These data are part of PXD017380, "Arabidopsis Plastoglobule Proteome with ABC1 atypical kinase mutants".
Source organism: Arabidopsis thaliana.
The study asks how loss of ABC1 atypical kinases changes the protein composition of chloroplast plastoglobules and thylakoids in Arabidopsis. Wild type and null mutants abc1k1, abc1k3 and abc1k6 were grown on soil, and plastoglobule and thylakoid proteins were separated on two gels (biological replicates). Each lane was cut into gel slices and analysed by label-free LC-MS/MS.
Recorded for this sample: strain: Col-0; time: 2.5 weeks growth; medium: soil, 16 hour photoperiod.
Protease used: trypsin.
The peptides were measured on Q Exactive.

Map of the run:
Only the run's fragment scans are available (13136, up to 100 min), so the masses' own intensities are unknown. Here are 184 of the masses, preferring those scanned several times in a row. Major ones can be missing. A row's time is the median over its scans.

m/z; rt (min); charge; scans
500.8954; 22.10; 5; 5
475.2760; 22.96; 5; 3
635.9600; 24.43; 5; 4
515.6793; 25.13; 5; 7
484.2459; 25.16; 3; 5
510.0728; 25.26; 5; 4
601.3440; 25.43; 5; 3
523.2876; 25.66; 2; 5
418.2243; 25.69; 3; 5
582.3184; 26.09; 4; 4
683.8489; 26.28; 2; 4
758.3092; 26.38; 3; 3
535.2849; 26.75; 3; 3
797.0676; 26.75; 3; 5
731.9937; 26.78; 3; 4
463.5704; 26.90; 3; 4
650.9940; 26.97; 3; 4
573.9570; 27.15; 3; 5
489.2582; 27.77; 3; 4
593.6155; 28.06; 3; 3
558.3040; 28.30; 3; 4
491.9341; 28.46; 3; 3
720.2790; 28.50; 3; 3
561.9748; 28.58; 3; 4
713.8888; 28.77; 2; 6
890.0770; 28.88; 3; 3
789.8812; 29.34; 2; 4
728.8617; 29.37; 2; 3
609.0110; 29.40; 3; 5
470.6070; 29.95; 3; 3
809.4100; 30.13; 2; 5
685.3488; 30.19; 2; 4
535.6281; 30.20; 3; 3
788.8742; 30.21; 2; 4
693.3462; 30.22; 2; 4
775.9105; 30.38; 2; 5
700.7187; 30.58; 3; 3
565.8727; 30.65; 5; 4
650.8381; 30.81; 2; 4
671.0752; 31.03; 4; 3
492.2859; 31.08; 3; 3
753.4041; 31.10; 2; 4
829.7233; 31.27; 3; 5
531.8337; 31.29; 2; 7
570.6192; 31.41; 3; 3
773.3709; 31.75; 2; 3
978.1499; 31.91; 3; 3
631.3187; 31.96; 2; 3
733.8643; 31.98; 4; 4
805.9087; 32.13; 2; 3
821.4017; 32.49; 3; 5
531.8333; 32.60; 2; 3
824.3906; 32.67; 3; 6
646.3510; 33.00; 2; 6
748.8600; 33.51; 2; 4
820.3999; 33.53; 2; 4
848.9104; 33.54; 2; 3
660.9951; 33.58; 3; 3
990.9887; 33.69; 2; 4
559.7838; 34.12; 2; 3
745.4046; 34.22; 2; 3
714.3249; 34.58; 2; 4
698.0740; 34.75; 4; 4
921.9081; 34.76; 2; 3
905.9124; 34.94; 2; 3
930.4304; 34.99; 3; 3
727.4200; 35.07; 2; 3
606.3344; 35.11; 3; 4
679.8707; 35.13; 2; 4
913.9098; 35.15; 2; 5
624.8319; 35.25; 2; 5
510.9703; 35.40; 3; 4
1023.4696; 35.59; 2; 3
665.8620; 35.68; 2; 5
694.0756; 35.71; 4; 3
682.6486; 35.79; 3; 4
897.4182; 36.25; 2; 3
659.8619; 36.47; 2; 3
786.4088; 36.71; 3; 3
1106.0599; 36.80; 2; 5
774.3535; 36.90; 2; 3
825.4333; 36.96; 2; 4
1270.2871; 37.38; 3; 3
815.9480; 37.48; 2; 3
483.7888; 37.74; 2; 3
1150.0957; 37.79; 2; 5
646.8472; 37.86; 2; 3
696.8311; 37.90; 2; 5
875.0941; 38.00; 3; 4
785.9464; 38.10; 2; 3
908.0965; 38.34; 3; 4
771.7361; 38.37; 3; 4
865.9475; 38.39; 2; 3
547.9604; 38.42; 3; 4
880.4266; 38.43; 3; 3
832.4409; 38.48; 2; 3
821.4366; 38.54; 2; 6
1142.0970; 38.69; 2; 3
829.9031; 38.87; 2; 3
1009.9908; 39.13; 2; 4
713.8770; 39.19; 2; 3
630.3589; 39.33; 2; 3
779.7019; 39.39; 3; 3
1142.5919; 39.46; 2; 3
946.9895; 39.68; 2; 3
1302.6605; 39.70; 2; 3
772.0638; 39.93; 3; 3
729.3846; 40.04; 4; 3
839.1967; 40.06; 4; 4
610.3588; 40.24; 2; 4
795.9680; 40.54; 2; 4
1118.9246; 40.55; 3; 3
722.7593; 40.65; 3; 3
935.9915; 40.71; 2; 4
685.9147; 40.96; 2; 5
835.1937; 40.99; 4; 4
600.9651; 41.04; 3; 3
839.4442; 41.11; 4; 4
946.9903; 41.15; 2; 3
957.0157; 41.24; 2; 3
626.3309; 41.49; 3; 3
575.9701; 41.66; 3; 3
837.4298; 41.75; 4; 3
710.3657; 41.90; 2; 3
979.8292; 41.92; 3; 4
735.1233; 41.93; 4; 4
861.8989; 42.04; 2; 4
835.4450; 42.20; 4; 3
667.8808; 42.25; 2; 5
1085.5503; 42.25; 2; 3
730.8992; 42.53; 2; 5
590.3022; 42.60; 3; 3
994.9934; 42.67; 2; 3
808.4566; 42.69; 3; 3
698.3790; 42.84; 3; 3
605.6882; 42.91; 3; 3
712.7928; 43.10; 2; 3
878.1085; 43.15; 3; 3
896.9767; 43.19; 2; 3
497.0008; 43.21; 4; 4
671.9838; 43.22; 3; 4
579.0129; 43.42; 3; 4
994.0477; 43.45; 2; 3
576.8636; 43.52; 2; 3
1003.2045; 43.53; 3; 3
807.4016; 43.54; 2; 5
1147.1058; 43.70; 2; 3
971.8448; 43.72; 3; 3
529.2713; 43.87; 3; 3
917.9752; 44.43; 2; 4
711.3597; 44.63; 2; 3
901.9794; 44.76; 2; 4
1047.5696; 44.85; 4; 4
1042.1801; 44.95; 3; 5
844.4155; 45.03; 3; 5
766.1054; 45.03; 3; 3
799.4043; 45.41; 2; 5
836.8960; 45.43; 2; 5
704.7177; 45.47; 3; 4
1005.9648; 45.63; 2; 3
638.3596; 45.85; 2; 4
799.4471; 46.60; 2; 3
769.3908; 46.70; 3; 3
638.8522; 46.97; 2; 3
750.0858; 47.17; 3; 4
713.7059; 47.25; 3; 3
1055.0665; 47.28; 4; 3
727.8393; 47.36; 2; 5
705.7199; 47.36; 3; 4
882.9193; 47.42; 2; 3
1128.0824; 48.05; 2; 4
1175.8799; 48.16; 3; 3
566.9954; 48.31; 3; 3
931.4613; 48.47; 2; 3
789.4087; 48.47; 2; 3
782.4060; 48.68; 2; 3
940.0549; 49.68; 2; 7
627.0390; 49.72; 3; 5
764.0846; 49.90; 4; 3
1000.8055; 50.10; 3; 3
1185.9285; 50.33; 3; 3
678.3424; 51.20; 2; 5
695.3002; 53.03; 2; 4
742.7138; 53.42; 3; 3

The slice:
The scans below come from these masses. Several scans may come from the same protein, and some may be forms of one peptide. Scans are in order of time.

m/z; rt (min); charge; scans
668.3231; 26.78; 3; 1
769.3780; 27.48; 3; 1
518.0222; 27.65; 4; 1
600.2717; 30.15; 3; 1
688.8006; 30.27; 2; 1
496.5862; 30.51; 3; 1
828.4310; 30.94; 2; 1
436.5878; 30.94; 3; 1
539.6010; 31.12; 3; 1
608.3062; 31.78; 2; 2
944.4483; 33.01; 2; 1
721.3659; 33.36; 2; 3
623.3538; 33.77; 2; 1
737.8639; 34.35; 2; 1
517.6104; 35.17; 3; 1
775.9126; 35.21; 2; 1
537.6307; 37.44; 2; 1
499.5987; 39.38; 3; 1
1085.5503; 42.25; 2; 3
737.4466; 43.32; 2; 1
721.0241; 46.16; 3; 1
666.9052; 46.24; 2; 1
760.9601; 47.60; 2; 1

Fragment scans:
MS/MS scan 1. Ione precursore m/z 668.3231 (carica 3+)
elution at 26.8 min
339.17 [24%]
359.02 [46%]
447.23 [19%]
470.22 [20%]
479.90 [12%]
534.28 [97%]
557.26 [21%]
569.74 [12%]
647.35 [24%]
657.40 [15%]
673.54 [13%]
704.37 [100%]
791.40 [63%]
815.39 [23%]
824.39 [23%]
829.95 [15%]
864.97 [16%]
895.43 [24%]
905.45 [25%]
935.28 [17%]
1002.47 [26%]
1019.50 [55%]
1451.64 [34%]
Interpreted peaks: y4 (447.23), y6 +LS (647.35), y7 +G (704.37), y8 +S (791.40), y9 +N (905.45), y10 +N (1019.50), y10-NH3 (1002.47), b3-H2O (339.17), b9-H2O (895.43), int. PVSGES (557.26)
Leading candidate: EQVPVSGESANNSGLSNTGR
Reliability: good, 90%
Runners-up: -
Source protein: Small ribosomal subunit protein uS11m (NFD3, Q8VZT8)

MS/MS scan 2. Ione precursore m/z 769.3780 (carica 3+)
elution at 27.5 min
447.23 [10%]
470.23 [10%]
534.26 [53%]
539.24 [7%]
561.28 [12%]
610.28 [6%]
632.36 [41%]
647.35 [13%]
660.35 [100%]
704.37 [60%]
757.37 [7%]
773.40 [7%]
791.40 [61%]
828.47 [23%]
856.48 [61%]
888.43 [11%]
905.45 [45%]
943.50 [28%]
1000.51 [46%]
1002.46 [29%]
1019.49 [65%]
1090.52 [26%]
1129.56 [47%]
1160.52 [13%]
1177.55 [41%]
Relative to scan 1, the neutral mass is about 303.16 Da heavier. Shared peaks include scan 1's y4, y6, y7, y8, y9 and y10.
Interpreted peaks: y4 (447.23), y5 +S (534.26), y6 +L (647.35), y7 +G (704.37), y8 +S (791.40), y9 +N (905.45), y10 +N (1019.49), y11 +A (1090.52), y12 +S (1177.55), b4 (561.28), b5 +V (660.35), b7 +PV (856.48), b8 +S (943.50), b9 +G (1000.51), b10 +E (1129.56), y8-H2O (773.40), y9-NH3 (888.43), y10-NH3 (1002.46), y12-NH3 (1160.52), a7 (828.47)
Leading candidate: FREQVPVSGESANNSGLSNTGR
Reliability: firm, 99%
Runners-up: -
Source protein: Small ribosomal subunit protein uS11m (NFD3, Q8VZT8)

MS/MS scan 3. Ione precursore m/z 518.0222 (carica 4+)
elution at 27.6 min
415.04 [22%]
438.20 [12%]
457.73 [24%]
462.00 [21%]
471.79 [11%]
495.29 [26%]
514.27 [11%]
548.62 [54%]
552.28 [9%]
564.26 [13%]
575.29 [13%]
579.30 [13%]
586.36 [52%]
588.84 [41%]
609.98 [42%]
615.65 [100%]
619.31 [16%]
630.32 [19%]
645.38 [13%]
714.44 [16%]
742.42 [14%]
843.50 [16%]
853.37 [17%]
Interpreted peaks: y6 (586.36), y7 +K (714.44), y8 +E (843.50), y9 2+ +V (471.79), y11 2+ +PH (588.84), y12 2+ +L (645.38), y14 2+ +GH (742.42), y14 3+ (495.29), y15 3+ +C[Carbamidomethyl] (548.62), y17 3+ +SN (615.65), y17 4+ (462.00), b10 2+ (564.26), b8-H2O 2+ (438.20)
Leading candidate: [Gln->pyro-Glu]-QISNC[Carbamidomethyl]GHLPHVEKPAAVTK
Reliability: firm, 99%
Runners-up: -
Source protein: F16A14.4 (Q9LMH4)

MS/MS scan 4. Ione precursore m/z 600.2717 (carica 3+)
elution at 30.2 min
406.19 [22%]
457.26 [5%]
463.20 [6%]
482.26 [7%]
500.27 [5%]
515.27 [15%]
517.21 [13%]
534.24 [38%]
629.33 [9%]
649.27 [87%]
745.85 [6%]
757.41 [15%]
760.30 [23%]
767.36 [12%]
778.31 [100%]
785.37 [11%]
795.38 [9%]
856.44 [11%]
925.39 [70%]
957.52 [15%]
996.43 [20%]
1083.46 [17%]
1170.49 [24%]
Interpreted peaks: y3 +C[Carbamidomethyl]GR[Methyl] (406.19), y4 +Q (534.24), y5 +D (649.27), y6 +E (778.31), y7 +F (925.39), y7 2+ (463.20), y8 +A (996.43), y9 +S (1083.46), y10 +S (1170.49), b5 (500.27), y4-NH3 (517.21), y6-H2O (760.30), b5-H2O (482.26), b8-H2O (785.37)
Leading candidate: VLAESESSAFEDQC[Carbamidomethyl]GR[Methyl]
Reliability: good, 85%
Runners-up: -
Source protein: Beta carbonic anhydrase 2, chloroplastic (BCA2, P42737)

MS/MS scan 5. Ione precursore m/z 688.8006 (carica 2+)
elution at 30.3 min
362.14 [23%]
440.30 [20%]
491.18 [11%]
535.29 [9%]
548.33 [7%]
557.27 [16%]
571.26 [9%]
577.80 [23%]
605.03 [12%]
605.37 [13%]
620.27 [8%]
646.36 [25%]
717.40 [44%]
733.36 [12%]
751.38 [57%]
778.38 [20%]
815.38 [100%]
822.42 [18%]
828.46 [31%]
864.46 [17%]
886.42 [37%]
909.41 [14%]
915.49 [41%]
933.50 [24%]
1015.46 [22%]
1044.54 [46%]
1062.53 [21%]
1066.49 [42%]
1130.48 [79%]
Interpreted peaks: y4 (571.26), y6 +PF (815.38), y7 +A (886.42), y8 +E (1015.46), y9 +D (1130.48), b3 +M[Oxidation]VD (362.14), b4 +E (491.18), y6-CH4SO (751.38), y7-CH4SO (822.42), y9-CH4SO (1066.49)
Leading candidate: M[Oxidation]VDEAPFNM[Oxidation]YK
Reliability: firm, 99%
Runners-up: -
Source protein: GCN5-related N-acetyltransferase 5, chloroplastic (GNAT5, Q9LR91)

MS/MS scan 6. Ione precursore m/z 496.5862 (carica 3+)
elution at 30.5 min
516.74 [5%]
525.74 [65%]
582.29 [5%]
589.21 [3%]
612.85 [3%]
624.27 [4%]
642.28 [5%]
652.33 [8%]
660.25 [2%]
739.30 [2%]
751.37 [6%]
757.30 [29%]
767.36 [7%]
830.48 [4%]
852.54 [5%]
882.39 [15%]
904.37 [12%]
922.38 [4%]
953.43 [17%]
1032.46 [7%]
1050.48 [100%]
Interpreted peaks: y5 (652.33), y6 +D (767.36), y7 +D (882.39), y8 +A (953.43), y9 +P (1050.48), y9 2+ (525.74), y10 2+ +I (582.29), y9-H2O (1032.46), y9-H2O 2+ (516.74), int. PADDKD (642.28)
Leading candidate: NLPIPADDKDDFK
Reliability: firm, 99%
Runners-up: -
Source protein: Sodium/pyruvate cotransporter BASS2, chloroplastic (BASS2, Q1EBV7)

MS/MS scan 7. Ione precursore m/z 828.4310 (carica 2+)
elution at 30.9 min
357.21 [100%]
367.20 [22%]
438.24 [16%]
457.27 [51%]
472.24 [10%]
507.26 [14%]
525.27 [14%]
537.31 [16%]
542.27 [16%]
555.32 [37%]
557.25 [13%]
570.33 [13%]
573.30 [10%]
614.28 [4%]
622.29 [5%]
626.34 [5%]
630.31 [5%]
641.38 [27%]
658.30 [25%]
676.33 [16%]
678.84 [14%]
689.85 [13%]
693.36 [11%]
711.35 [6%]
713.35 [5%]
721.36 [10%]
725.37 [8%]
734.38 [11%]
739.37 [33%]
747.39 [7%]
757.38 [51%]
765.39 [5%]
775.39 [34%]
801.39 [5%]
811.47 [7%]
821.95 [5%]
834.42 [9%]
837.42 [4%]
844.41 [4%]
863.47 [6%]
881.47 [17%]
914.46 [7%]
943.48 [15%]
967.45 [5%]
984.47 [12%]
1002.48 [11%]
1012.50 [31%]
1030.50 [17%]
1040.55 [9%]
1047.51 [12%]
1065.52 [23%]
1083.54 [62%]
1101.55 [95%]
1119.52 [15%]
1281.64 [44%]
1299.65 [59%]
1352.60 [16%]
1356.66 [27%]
Interpreted peaks: y4 (357.21), y6 +PT (555.32), y7 +A (626.34), y10 +PAS (881.47), b5 (472.24), b8 +TTT (775.39), b10 +PA (943.48), b11 +S (1030.50), b12 +A (1101.55), b14 +PT (1299.65), y6-H2O (537.31), y10-H2O (863.47), b8-H2O (757.38), b11-H2O (1012.50), b12-H2O (1083.54), b14-H2O (1281.64), a8 (747.39), int. APTP (367.20), int. PTPAA (438.24), int. PASAPT (525.27)
Leading candidate: VPSSTTTTPASAPTPAAV
Reliability: good, 90%
Runners-up: -
Source protein: ATP-dependent zinc metalloprotease FTSH 2, chloroplastic (FTSH2, O80860)

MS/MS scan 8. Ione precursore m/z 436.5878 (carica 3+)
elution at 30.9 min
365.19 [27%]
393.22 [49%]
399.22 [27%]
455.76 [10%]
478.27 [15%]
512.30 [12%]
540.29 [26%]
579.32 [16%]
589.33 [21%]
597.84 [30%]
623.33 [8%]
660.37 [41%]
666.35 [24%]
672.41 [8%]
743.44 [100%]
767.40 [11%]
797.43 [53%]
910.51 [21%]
Interpreted peaks: y5 (589.33), y6 +A (660.37), y7 +H (797.43), y7 2+ (399.22), y8 +L (910.51), y8 2+ (455.76), y9 2+ +I (512.30), y11 2+ +GN (597.84)
Leading candidate: LGNILHATELAR
Reliability: firm, 99%
Runners-up: -
Source protein: NAD(P)-binding Rossmann-fold superfamily protein (At4g11410, A0A654FN91)
Another precursor seems to contribute: HAALFTSTIMSK [z=3] - y4 (478.27), b5 (540.29), y5 (579.32), y6 (666.35), y7 (767.40)

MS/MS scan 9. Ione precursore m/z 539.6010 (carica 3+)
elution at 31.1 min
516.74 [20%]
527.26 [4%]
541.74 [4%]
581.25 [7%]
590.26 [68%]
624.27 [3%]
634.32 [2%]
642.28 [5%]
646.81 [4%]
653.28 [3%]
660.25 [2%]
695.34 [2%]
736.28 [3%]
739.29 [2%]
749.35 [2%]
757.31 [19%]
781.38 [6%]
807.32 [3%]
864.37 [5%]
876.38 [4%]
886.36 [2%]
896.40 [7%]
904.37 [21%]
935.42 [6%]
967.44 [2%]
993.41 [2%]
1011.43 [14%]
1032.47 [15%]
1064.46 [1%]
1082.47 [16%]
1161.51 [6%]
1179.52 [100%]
Against scan 6, the neutral mass is about 129.04 Da heavier. Moved by the same mass: scan 6's y5 to 781.38 (y6 here), y6 to 896.40 (y7 here), y7 to 1011.43 (y8 here), y8 to 1082.47 (y9 here), y9 to 1179.52 (y10 here).
Interpreted peaks: y5 (653.28), y6 +K (781.38), y7 +D (896.40), y8 +D (1011.43), y9 +A (1082.47), y9 2+ (541.74), y10 +P (1179.52), y10 2+ (590.26), y11 2+ +I (646.81), y12 2+ +P (695.34), y8-H2O (993.41), y9-H2O (1064.46), y10-H2O (1161.51), y10-H2O 2+ (581.25), int. PADDKD (642.28)
Leading candidate: NLPIPADDKDDFKE
Reliability: firm, 99%
Runners-up: -
Source protein: Sodium/pyruvate cotransporter BASS2, chloroplastic (BASS2, Q1EBV7)

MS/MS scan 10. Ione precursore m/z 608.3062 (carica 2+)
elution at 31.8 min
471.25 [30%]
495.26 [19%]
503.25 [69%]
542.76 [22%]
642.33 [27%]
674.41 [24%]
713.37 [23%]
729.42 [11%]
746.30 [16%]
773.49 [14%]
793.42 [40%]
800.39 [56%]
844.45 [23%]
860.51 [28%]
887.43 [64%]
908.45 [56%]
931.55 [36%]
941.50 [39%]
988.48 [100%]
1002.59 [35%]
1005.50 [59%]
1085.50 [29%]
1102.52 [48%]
Interpreted peaks: y4 (495.26), y5 +F (642.33), y6 +A (713.37), y7 +S (800.39), y8 +S (887.43), y9 +T (988.48), y10 +N (1102.52), b5 (503.25), y10-NH3 (1085.50), y10-H2O 2+ (542.76)
Leading candidate: INTSSAFNSFK
Reliability: firm, 99%
Runners-up: -
Source protein: Molybdate-anion transporter (Q9SGV0)

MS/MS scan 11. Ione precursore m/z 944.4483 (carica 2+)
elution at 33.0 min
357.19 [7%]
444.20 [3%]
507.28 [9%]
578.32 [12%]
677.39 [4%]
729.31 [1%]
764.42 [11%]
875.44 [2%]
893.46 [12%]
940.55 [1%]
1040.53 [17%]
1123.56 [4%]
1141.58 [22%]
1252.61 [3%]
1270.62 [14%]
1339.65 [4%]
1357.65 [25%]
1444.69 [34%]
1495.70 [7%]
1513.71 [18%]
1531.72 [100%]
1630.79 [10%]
Interpreted peaks: y5 (507.28), y6 +A (578.32), y7 +V (677.39), y8 +S (764.42), y9 +E (893.46), y10 +F (1040.53), y11 +T (1141.58), y12 +E (1270.62), y13 +S (1357.65), y14 +S (1444.69), y15 +S (1531.72), y16 +V (1630.79), y11-H2O (1123.56), y12-H2O (1252.61), y13-H2O (1339.65), y15-H2O (1513.71), b8-H2O (729.31)
Leading candidate: DAAVSSSETFESVAGTTTK
Reliability: firm, 99%
Runners-up: -
Source protein: ALBINO3-like protein 1, chloroplastic (ALB4, Q9FYL3)

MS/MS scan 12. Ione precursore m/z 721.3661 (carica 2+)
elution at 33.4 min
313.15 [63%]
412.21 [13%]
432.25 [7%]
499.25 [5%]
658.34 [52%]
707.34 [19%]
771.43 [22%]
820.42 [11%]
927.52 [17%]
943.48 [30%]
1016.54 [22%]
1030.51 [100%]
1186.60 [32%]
Interpreted peaks: y6 (658.34), y7 +L (771.43), y9 +GD (943.48), y10 +S (1030.51), y12 +GV (1186.60), b4 (313.15), b6 +VS (499.25)
Leading candidate: [Acetyl]-AAAGVSGDLPESTPK
Reliability: good, 90%
Runners-up: -
Source protein: Sodium/pyruvate cotransporter BASS2, chloroplastic (BASS2, Q1EBV7)

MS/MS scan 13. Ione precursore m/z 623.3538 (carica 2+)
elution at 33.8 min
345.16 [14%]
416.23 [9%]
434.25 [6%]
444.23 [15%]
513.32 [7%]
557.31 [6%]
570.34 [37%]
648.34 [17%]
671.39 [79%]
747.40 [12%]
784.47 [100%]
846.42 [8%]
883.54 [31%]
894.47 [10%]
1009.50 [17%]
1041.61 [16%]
Interpreted peaks: y5 (513.32), y6 +G (570.34), y7 +T (671.39), y8 +I (784.47), y9 +V (883.54), y11 +GT (1041.61), b4-H2O (345.16), b5-H2O (444.23), b6-H2O (557.31)
Leading candidate: GFGTVITGAVPAR
Reliability: firm, 99%
Runners-up: -
Source protein: Putative mitochondrial carrier protein (F14F8_20, Q9LFW2)

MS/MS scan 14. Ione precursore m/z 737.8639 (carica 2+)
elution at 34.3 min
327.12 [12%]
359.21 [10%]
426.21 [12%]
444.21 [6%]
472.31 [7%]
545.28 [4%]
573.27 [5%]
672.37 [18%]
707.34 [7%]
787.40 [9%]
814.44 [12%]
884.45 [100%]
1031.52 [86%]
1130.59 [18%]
Interpreted peaks: y6 (672.37), y7 +D (787.40), y8 +P (884.45), y9 +F (1031.52), y10 +V (1130.59), b5 (444.21), b6-H2O (573.27)
Leading candidate: GGETVFPDAEIPSR
Reliability: good, 90%
Runners-up: -
Source protein: Probable prolyl 4-hydroxylase 4 (P4H4, Q8LAN3)

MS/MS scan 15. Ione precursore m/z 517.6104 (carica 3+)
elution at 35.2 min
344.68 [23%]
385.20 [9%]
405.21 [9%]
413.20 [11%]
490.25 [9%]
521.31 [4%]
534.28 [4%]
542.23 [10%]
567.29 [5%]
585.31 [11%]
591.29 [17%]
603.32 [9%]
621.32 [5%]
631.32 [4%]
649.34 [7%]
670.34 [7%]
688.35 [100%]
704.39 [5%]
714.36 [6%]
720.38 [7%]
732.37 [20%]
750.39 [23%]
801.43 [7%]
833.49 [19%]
Interpreted peaks: y4 (490.25), y5 +T (591.29), y6 +P (688.35), y6 2+ (344.68), y7 +L (801.43), b3 +EKF (405.21), b5 +PT (603.32), b6 +F (750.39), y6-H2O (670.34), b5-H2O (585.31), b6-H2O (732.37)
Leading candidate: EKFPTFLPTDVEK
Reliability: firm, 99%
Runners-up: -
Source protein: F16A14.4 (Q9LMH4)

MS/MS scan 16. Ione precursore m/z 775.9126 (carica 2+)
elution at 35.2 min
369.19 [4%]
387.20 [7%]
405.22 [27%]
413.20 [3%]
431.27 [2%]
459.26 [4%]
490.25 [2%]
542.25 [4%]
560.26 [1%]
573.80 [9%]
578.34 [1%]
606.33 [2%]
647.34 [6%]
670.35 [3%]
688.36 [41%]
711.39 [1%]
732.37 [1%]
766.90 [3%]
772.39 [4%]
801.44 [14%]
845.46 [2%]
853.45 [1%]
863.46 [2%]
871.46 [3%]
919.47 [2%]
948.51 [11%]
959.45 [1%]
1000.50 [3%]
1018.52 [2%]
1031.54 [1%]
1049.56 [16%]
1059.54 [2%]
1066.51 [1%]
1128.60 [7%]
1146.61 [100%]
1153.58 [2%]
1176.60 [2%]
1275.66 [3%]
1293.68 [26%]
Same neutral mass as scan 15, at another charge and at about the same time. Recurring here: that scan's b3, y4, y6 and y7.
Interpreted peaks: y4 (490.25), y6 +PT (688.36), y7 +L (801.44), y8 +F (948.51), y9 +T (1049.56), y10 +P (1146.61), y10 2+ (573.80), y11 +F (1293.68), y11 2+ (647.34), y12 2+ +K (711.39), b3 +EKF (405.22), b7 (863.46), b10 +PTD (1176.60), b11 +V (1275.66), y6-H2O (670.35), y9-H2O (1031.54), y10-H2O (1128.60), b3-H2O (387.20), b6-H2O (732.37), b7-H2O (845.46), precursor-H2O 2+ (766.90), int. PTDV (413.20), int. PTFL (459.26), int. PTDVE (542.25)
Leading candidate: EKFPTFLPTDVEK
Reliability: firm, 99%
Runners-up: -
Source protein: F16A14.4 (Q9LMH4)

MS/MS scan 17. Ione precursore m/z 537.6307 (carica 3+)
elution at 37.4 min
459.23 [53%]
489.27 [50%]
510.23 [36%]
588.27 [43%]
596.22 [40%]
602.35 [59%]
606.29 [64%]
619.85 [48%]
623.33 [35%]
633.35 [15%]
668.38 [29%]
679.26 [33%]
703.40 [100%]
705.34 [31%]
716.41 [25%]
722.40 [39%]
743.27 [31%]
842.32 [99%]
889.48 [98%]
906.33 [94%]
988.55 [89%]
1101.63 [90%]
Interpreted peaks: y4 (489.27), y5 +L (602.35), y6 +T (703.40), y7 +W (889.48), y8 +V (988.55), y9 +L (1101.63), y10 2+ +H (619.85), y11 2+ +P (668.38), b5 (623.33), b6 +V (722.40), int. PHLVW (633.35)
Leading candidate: FQPHLVWTLDQVK
Reliability: firm, 99%
Runners-up: -
Source protein: Thiosulfate/3-mercaptopyruvate sulfurtransferase 1, mitochondrial (STR1, O64530)

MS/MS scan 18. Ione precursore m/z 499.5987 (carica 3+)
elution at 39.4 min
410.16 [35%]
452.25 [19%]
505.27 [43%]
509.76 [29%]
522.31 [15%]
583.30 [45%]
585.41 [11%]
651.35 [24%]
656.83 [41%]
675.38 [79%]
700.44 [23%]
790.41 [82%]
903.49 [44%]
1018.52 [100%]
Interpreted peaks: y4 (505.27), y6 +GI (675.38), y7 +D (790.41), y8 +L (903.49), y8 2+ (452.25), y9 +D (1018.52), y9 2+ (509.76), y10 2+ +F (583.30), y11 2+ +F (656.83)
Leading candidate: ALFFDLDGISDRK
Reliability: firm, 99%
Runners-up: -
Source protein: Thiosulfate/3-mercaptopyruvate sulfurtransferase 1, mitochondrial (STR1, O64530)

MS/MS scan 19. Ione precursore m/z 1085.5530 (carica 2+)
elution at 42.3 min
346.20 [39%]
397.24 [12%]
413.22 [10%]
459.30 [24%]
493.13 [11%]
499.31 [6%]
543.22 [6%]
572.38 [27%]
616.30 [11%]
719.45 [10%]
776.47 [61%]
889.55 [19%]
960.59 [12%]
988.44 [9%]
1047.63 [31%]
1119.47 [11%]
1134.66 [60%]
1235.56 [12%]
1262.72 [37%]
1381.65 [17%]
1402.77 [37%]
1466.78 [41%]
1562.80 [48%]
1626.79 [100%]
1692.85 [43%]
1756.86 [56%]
Interpreted peaks: y4 (459.30), y5 +L (572.38), y6 +F (719.45), y7 +G (776.47), y8 +L (889.55), y9 +A (960.59), y10 +S (1047.63), y11 +S (1134.66), y12 +Q (1262.72), y14 +GM[Oxidation] (1466.78), y15 +C[Carbamidomethyl] (1626.79), y14-CH4SO (1402.77), y15-CH4SO (1562.80)
Leading candidate: TISIEC[Carbamidomethyl]GM[Oxidation]QSSALGFLLAQK
Reliability: firm, 99%
Runners-up: -
Source protein: Sodium/pyruvate cotransporter BASS2, chloroplastic (BASS2, Q1EBV7)

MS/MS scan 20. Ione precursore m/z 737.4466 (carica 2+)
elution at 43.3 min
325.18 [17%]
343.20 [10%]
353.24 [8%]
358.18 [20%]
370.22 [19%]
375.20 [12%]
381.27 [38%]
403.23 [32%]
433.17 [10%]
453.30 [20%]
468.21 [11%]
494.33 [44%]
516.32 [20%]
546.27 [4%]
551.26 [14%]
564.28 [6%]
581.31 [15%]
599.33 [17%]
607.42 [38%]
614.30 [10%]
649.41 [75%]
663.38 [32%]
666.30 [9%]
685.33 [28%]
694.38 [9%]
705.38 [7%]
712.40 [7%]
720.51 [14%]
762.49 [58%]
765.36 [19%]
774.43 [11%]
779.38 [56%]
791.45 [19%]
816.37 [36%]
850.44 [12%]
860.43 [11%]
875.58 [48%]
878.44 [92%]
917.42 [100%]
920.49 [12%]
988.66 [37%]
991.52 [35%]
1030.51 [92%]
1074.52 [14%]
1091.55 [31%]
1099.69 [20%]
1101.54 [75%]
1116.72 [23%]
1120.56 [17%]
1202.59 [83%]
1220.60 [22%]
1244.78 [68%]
Interpreted peaks: y6 (649.41), y7 +L (762.49), y8 +I (875.58), y9 +L (988.66), y10 +Q (1116.72), y12 +GA (1244.78), b7 (712.40), y10-NH3 (1099.69), b6-H2O (581.31), int. PVALL (494.33)
Leading candidate: TQGAQLILPVALLH
Reliability: good, 90%
Runners-up: -
Source protein: Sodium/pyruvate cotransporter BASS2, chloroplastic (BASS2, Q1EBV7)

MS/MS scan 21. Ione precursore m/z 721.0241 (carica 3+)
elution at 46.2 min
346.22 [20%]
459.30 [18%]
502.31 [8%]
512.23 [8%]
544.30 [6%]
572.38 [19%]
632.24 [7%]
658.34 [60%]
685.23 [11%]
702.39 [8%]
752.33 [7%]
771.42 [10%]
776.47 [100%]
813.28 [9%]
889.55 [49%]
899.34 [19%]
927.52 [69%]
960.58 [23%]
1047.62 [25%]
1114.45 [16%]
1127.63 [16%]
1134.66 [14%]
Against scan 19, this peptide measures about 9.04 Da lighter. Recurring here: that scan's y4, y5, y7, y8, y9, y10 and y11.
Interpreted peaks: y4 (459.30), y5 +L (572.38), y7 +GF (776.47), y8 +L (889.55), y9 +A (960.58), y10 +S (1047.62), y11 +S (1134.66), b5 (544.30), b7 +C[Trioxidation]G (752.33), b8 +M[Oxidation] (899.34), b10 +QS (1114.45)
Leading candidate: TISIEC[Trioxidation]GM[Oxidation]QSSALGFLLAQK
Reliability: good, 85%
Runners-up: -
Source protein: Sodium/pyruvate cotransporter BASS2, chloroplastic (BASS2, Q1EBV7)

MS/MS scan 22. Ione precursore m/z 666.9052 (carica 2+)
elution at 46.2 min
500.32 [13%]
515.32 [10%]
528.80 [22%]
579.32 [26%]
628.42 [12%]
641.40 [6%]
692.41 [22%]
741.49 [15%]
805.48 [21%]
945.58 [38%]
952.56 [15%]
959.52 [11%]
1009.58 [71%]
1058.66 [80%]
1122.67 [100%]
Interpreted peaks: y5 (579.32), y6 +I (692.41), y8 +FL (952.56), y9 +G (1009.58), y10 +L (1122.67), b6 (641.40), y5-CH4SO (515.32), y7-CH4SO (741.49), y9-CH4SO (945.58), y10-CH4SO (1058.66)
Leading candidate: PILGFLIAM[Oxidation]TLK
Reliability: firm, 99%
Runners-up: -
Source protein: Sodium/pyruvate cotransporter BASS2, chloroplastic (BASS2, Q1EBV7)

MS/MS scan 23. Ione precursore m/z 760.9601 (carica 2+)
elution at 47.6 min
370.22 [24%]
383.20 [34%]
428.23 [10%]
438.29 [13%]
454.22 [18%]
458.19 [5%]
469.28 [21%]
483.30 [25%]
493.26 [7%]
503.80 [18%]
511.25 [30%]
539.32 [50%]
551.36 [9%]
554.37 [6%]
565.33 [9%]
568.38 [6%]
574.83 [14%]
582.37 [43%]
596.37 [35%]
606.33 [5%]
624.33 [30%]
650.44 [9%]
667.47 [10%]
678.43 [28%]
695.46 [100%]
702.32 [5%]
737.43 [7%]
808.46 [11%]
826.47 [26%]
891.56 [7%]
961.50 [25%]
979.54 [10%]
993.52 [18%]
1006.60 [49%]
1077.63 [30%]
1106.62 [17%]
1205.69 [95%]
Interpreted peaks: y9 (826.47), b5 (483.30), b6 +L (596.37), b9 +VPV (891.56), b10 +D (1006.60), b11 +A (1077.63), b13 +AG (1205.69), y9-H2O (808.46)
Leading candidate: LLAGQLVPVDAAGLAL
Reliability: good, 90%
Runners-up: -
Source protein: Sodium/pyruvate cotransporter BASS2, chloroplastic (BASS2, Q1EBV7)

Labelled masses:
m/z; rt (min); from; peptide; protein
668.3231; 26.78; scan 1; EQVPVSGESANNSGLSNTGR; NFD3
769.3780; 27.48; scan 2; FREQVPVSGESANNSGLSNTGR; NFD3
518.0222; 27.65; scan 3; [Gln->pyro-Glu]-QISNC[Carbamidomethyl]GHLPHVEKPAAVTK; F16A14.4 (Q9LMH4)
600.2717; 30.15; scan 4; VLAESESSAFEDQC[Carbamidomethyl]GR[Methyl]; BCA2
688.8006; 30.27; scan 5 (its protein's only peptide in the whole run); M[Oxidation]VDEAPFNM[Oxidation]YK; GNAT5 (rests on one peptide)
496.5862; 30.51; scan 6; NLPIPADDKDDFK; BASS2
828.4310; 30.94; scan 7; VPSSTTTTPASAPTPAAV; FTSH2
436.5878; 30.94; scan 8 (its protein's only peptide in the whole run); LGNILHATELAR; NAD(P)-binding Rossmann-fold superfamily protein (A0A654FN91) (rests on one peptide)
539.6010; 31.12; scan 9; NLPIPADDKDDFKE; BASS2
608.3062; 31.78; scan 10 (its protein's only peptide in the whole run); INTSSAFNSFK; Molybdate-anion transporter (Q9SGV0) (rests on one peptide)
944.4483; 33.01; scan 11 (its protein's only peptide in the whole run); DAAVSSSETFESVAGTTTK; ALB4 (rests on one peptide)
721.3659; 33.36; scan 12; [Acetyl]-AAAGVSGDLPESTPK; BASS2
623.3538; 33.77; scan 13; GFGTVITGAVPAR; Putative mitochondrial carrier protein (Q9LFW2)
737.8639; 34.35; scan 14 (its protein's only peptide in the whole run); GGETVFPDAEIPSR; P4H4 (rests on one peptide)
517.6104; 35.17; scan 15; EKFPTFLPTDVEK; F16A14.4 (Q9LMH4)
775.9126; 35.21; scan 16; EKFPTFLPTDVEK; F16A14.4 (Q9LMH4)
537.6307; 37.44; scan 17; FQPHLVWTLDQVK; STR1
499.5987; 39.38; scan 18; ALFFDLDGISDRK; STR1
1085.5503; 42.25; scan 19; TISIEC[Carbamidomethyl]GM[Oxidation]QSSALGFLLAQK; BASS2
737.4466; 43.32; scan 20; TQGAQLILPVALLH; BASS2
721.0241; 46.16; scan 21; TISIEC[Trioxidation]GM[Oxidation]QSSALGFLLAQK; BASS2
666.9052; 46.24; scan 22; PILGFLIAM[Oxidation]TLK; BASS2
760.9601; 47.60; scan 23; LLAGQLVPVDAAGLAL; BASS2

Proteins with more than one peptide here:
- Scans 1 and 2: 2 peptides of Small ribosomal subunit protein uS11m (NFD3, Q8VZT8). These scans cover residues 41-62 of its 314 residues.
- Scans 3, 15 and 16: 2 peptides of F16A14.4 (Q9LMH4). These scans cover residues 338-350 and 596-614 of its 633 residues.
- Scans 6, 9, 12, 19, 20, 21, 22 and 23: 7 peptides of Sodium/pyruvate cotransporter BASS2, chloroplastic (BASS2, Q1EBV7). These scans cover residues 75-89, 173-184, 240-255, 311-324, 346-365 and 396-409 of its 409 residues.
- Scans 17 and 18: 2 peptides of Thiosulfate/3-mercaptopyruvate sulfurtransferase 1, mitochondrial (STR1, O64530). These scans cover residues 123-135 and 243-255 of its 379 residues.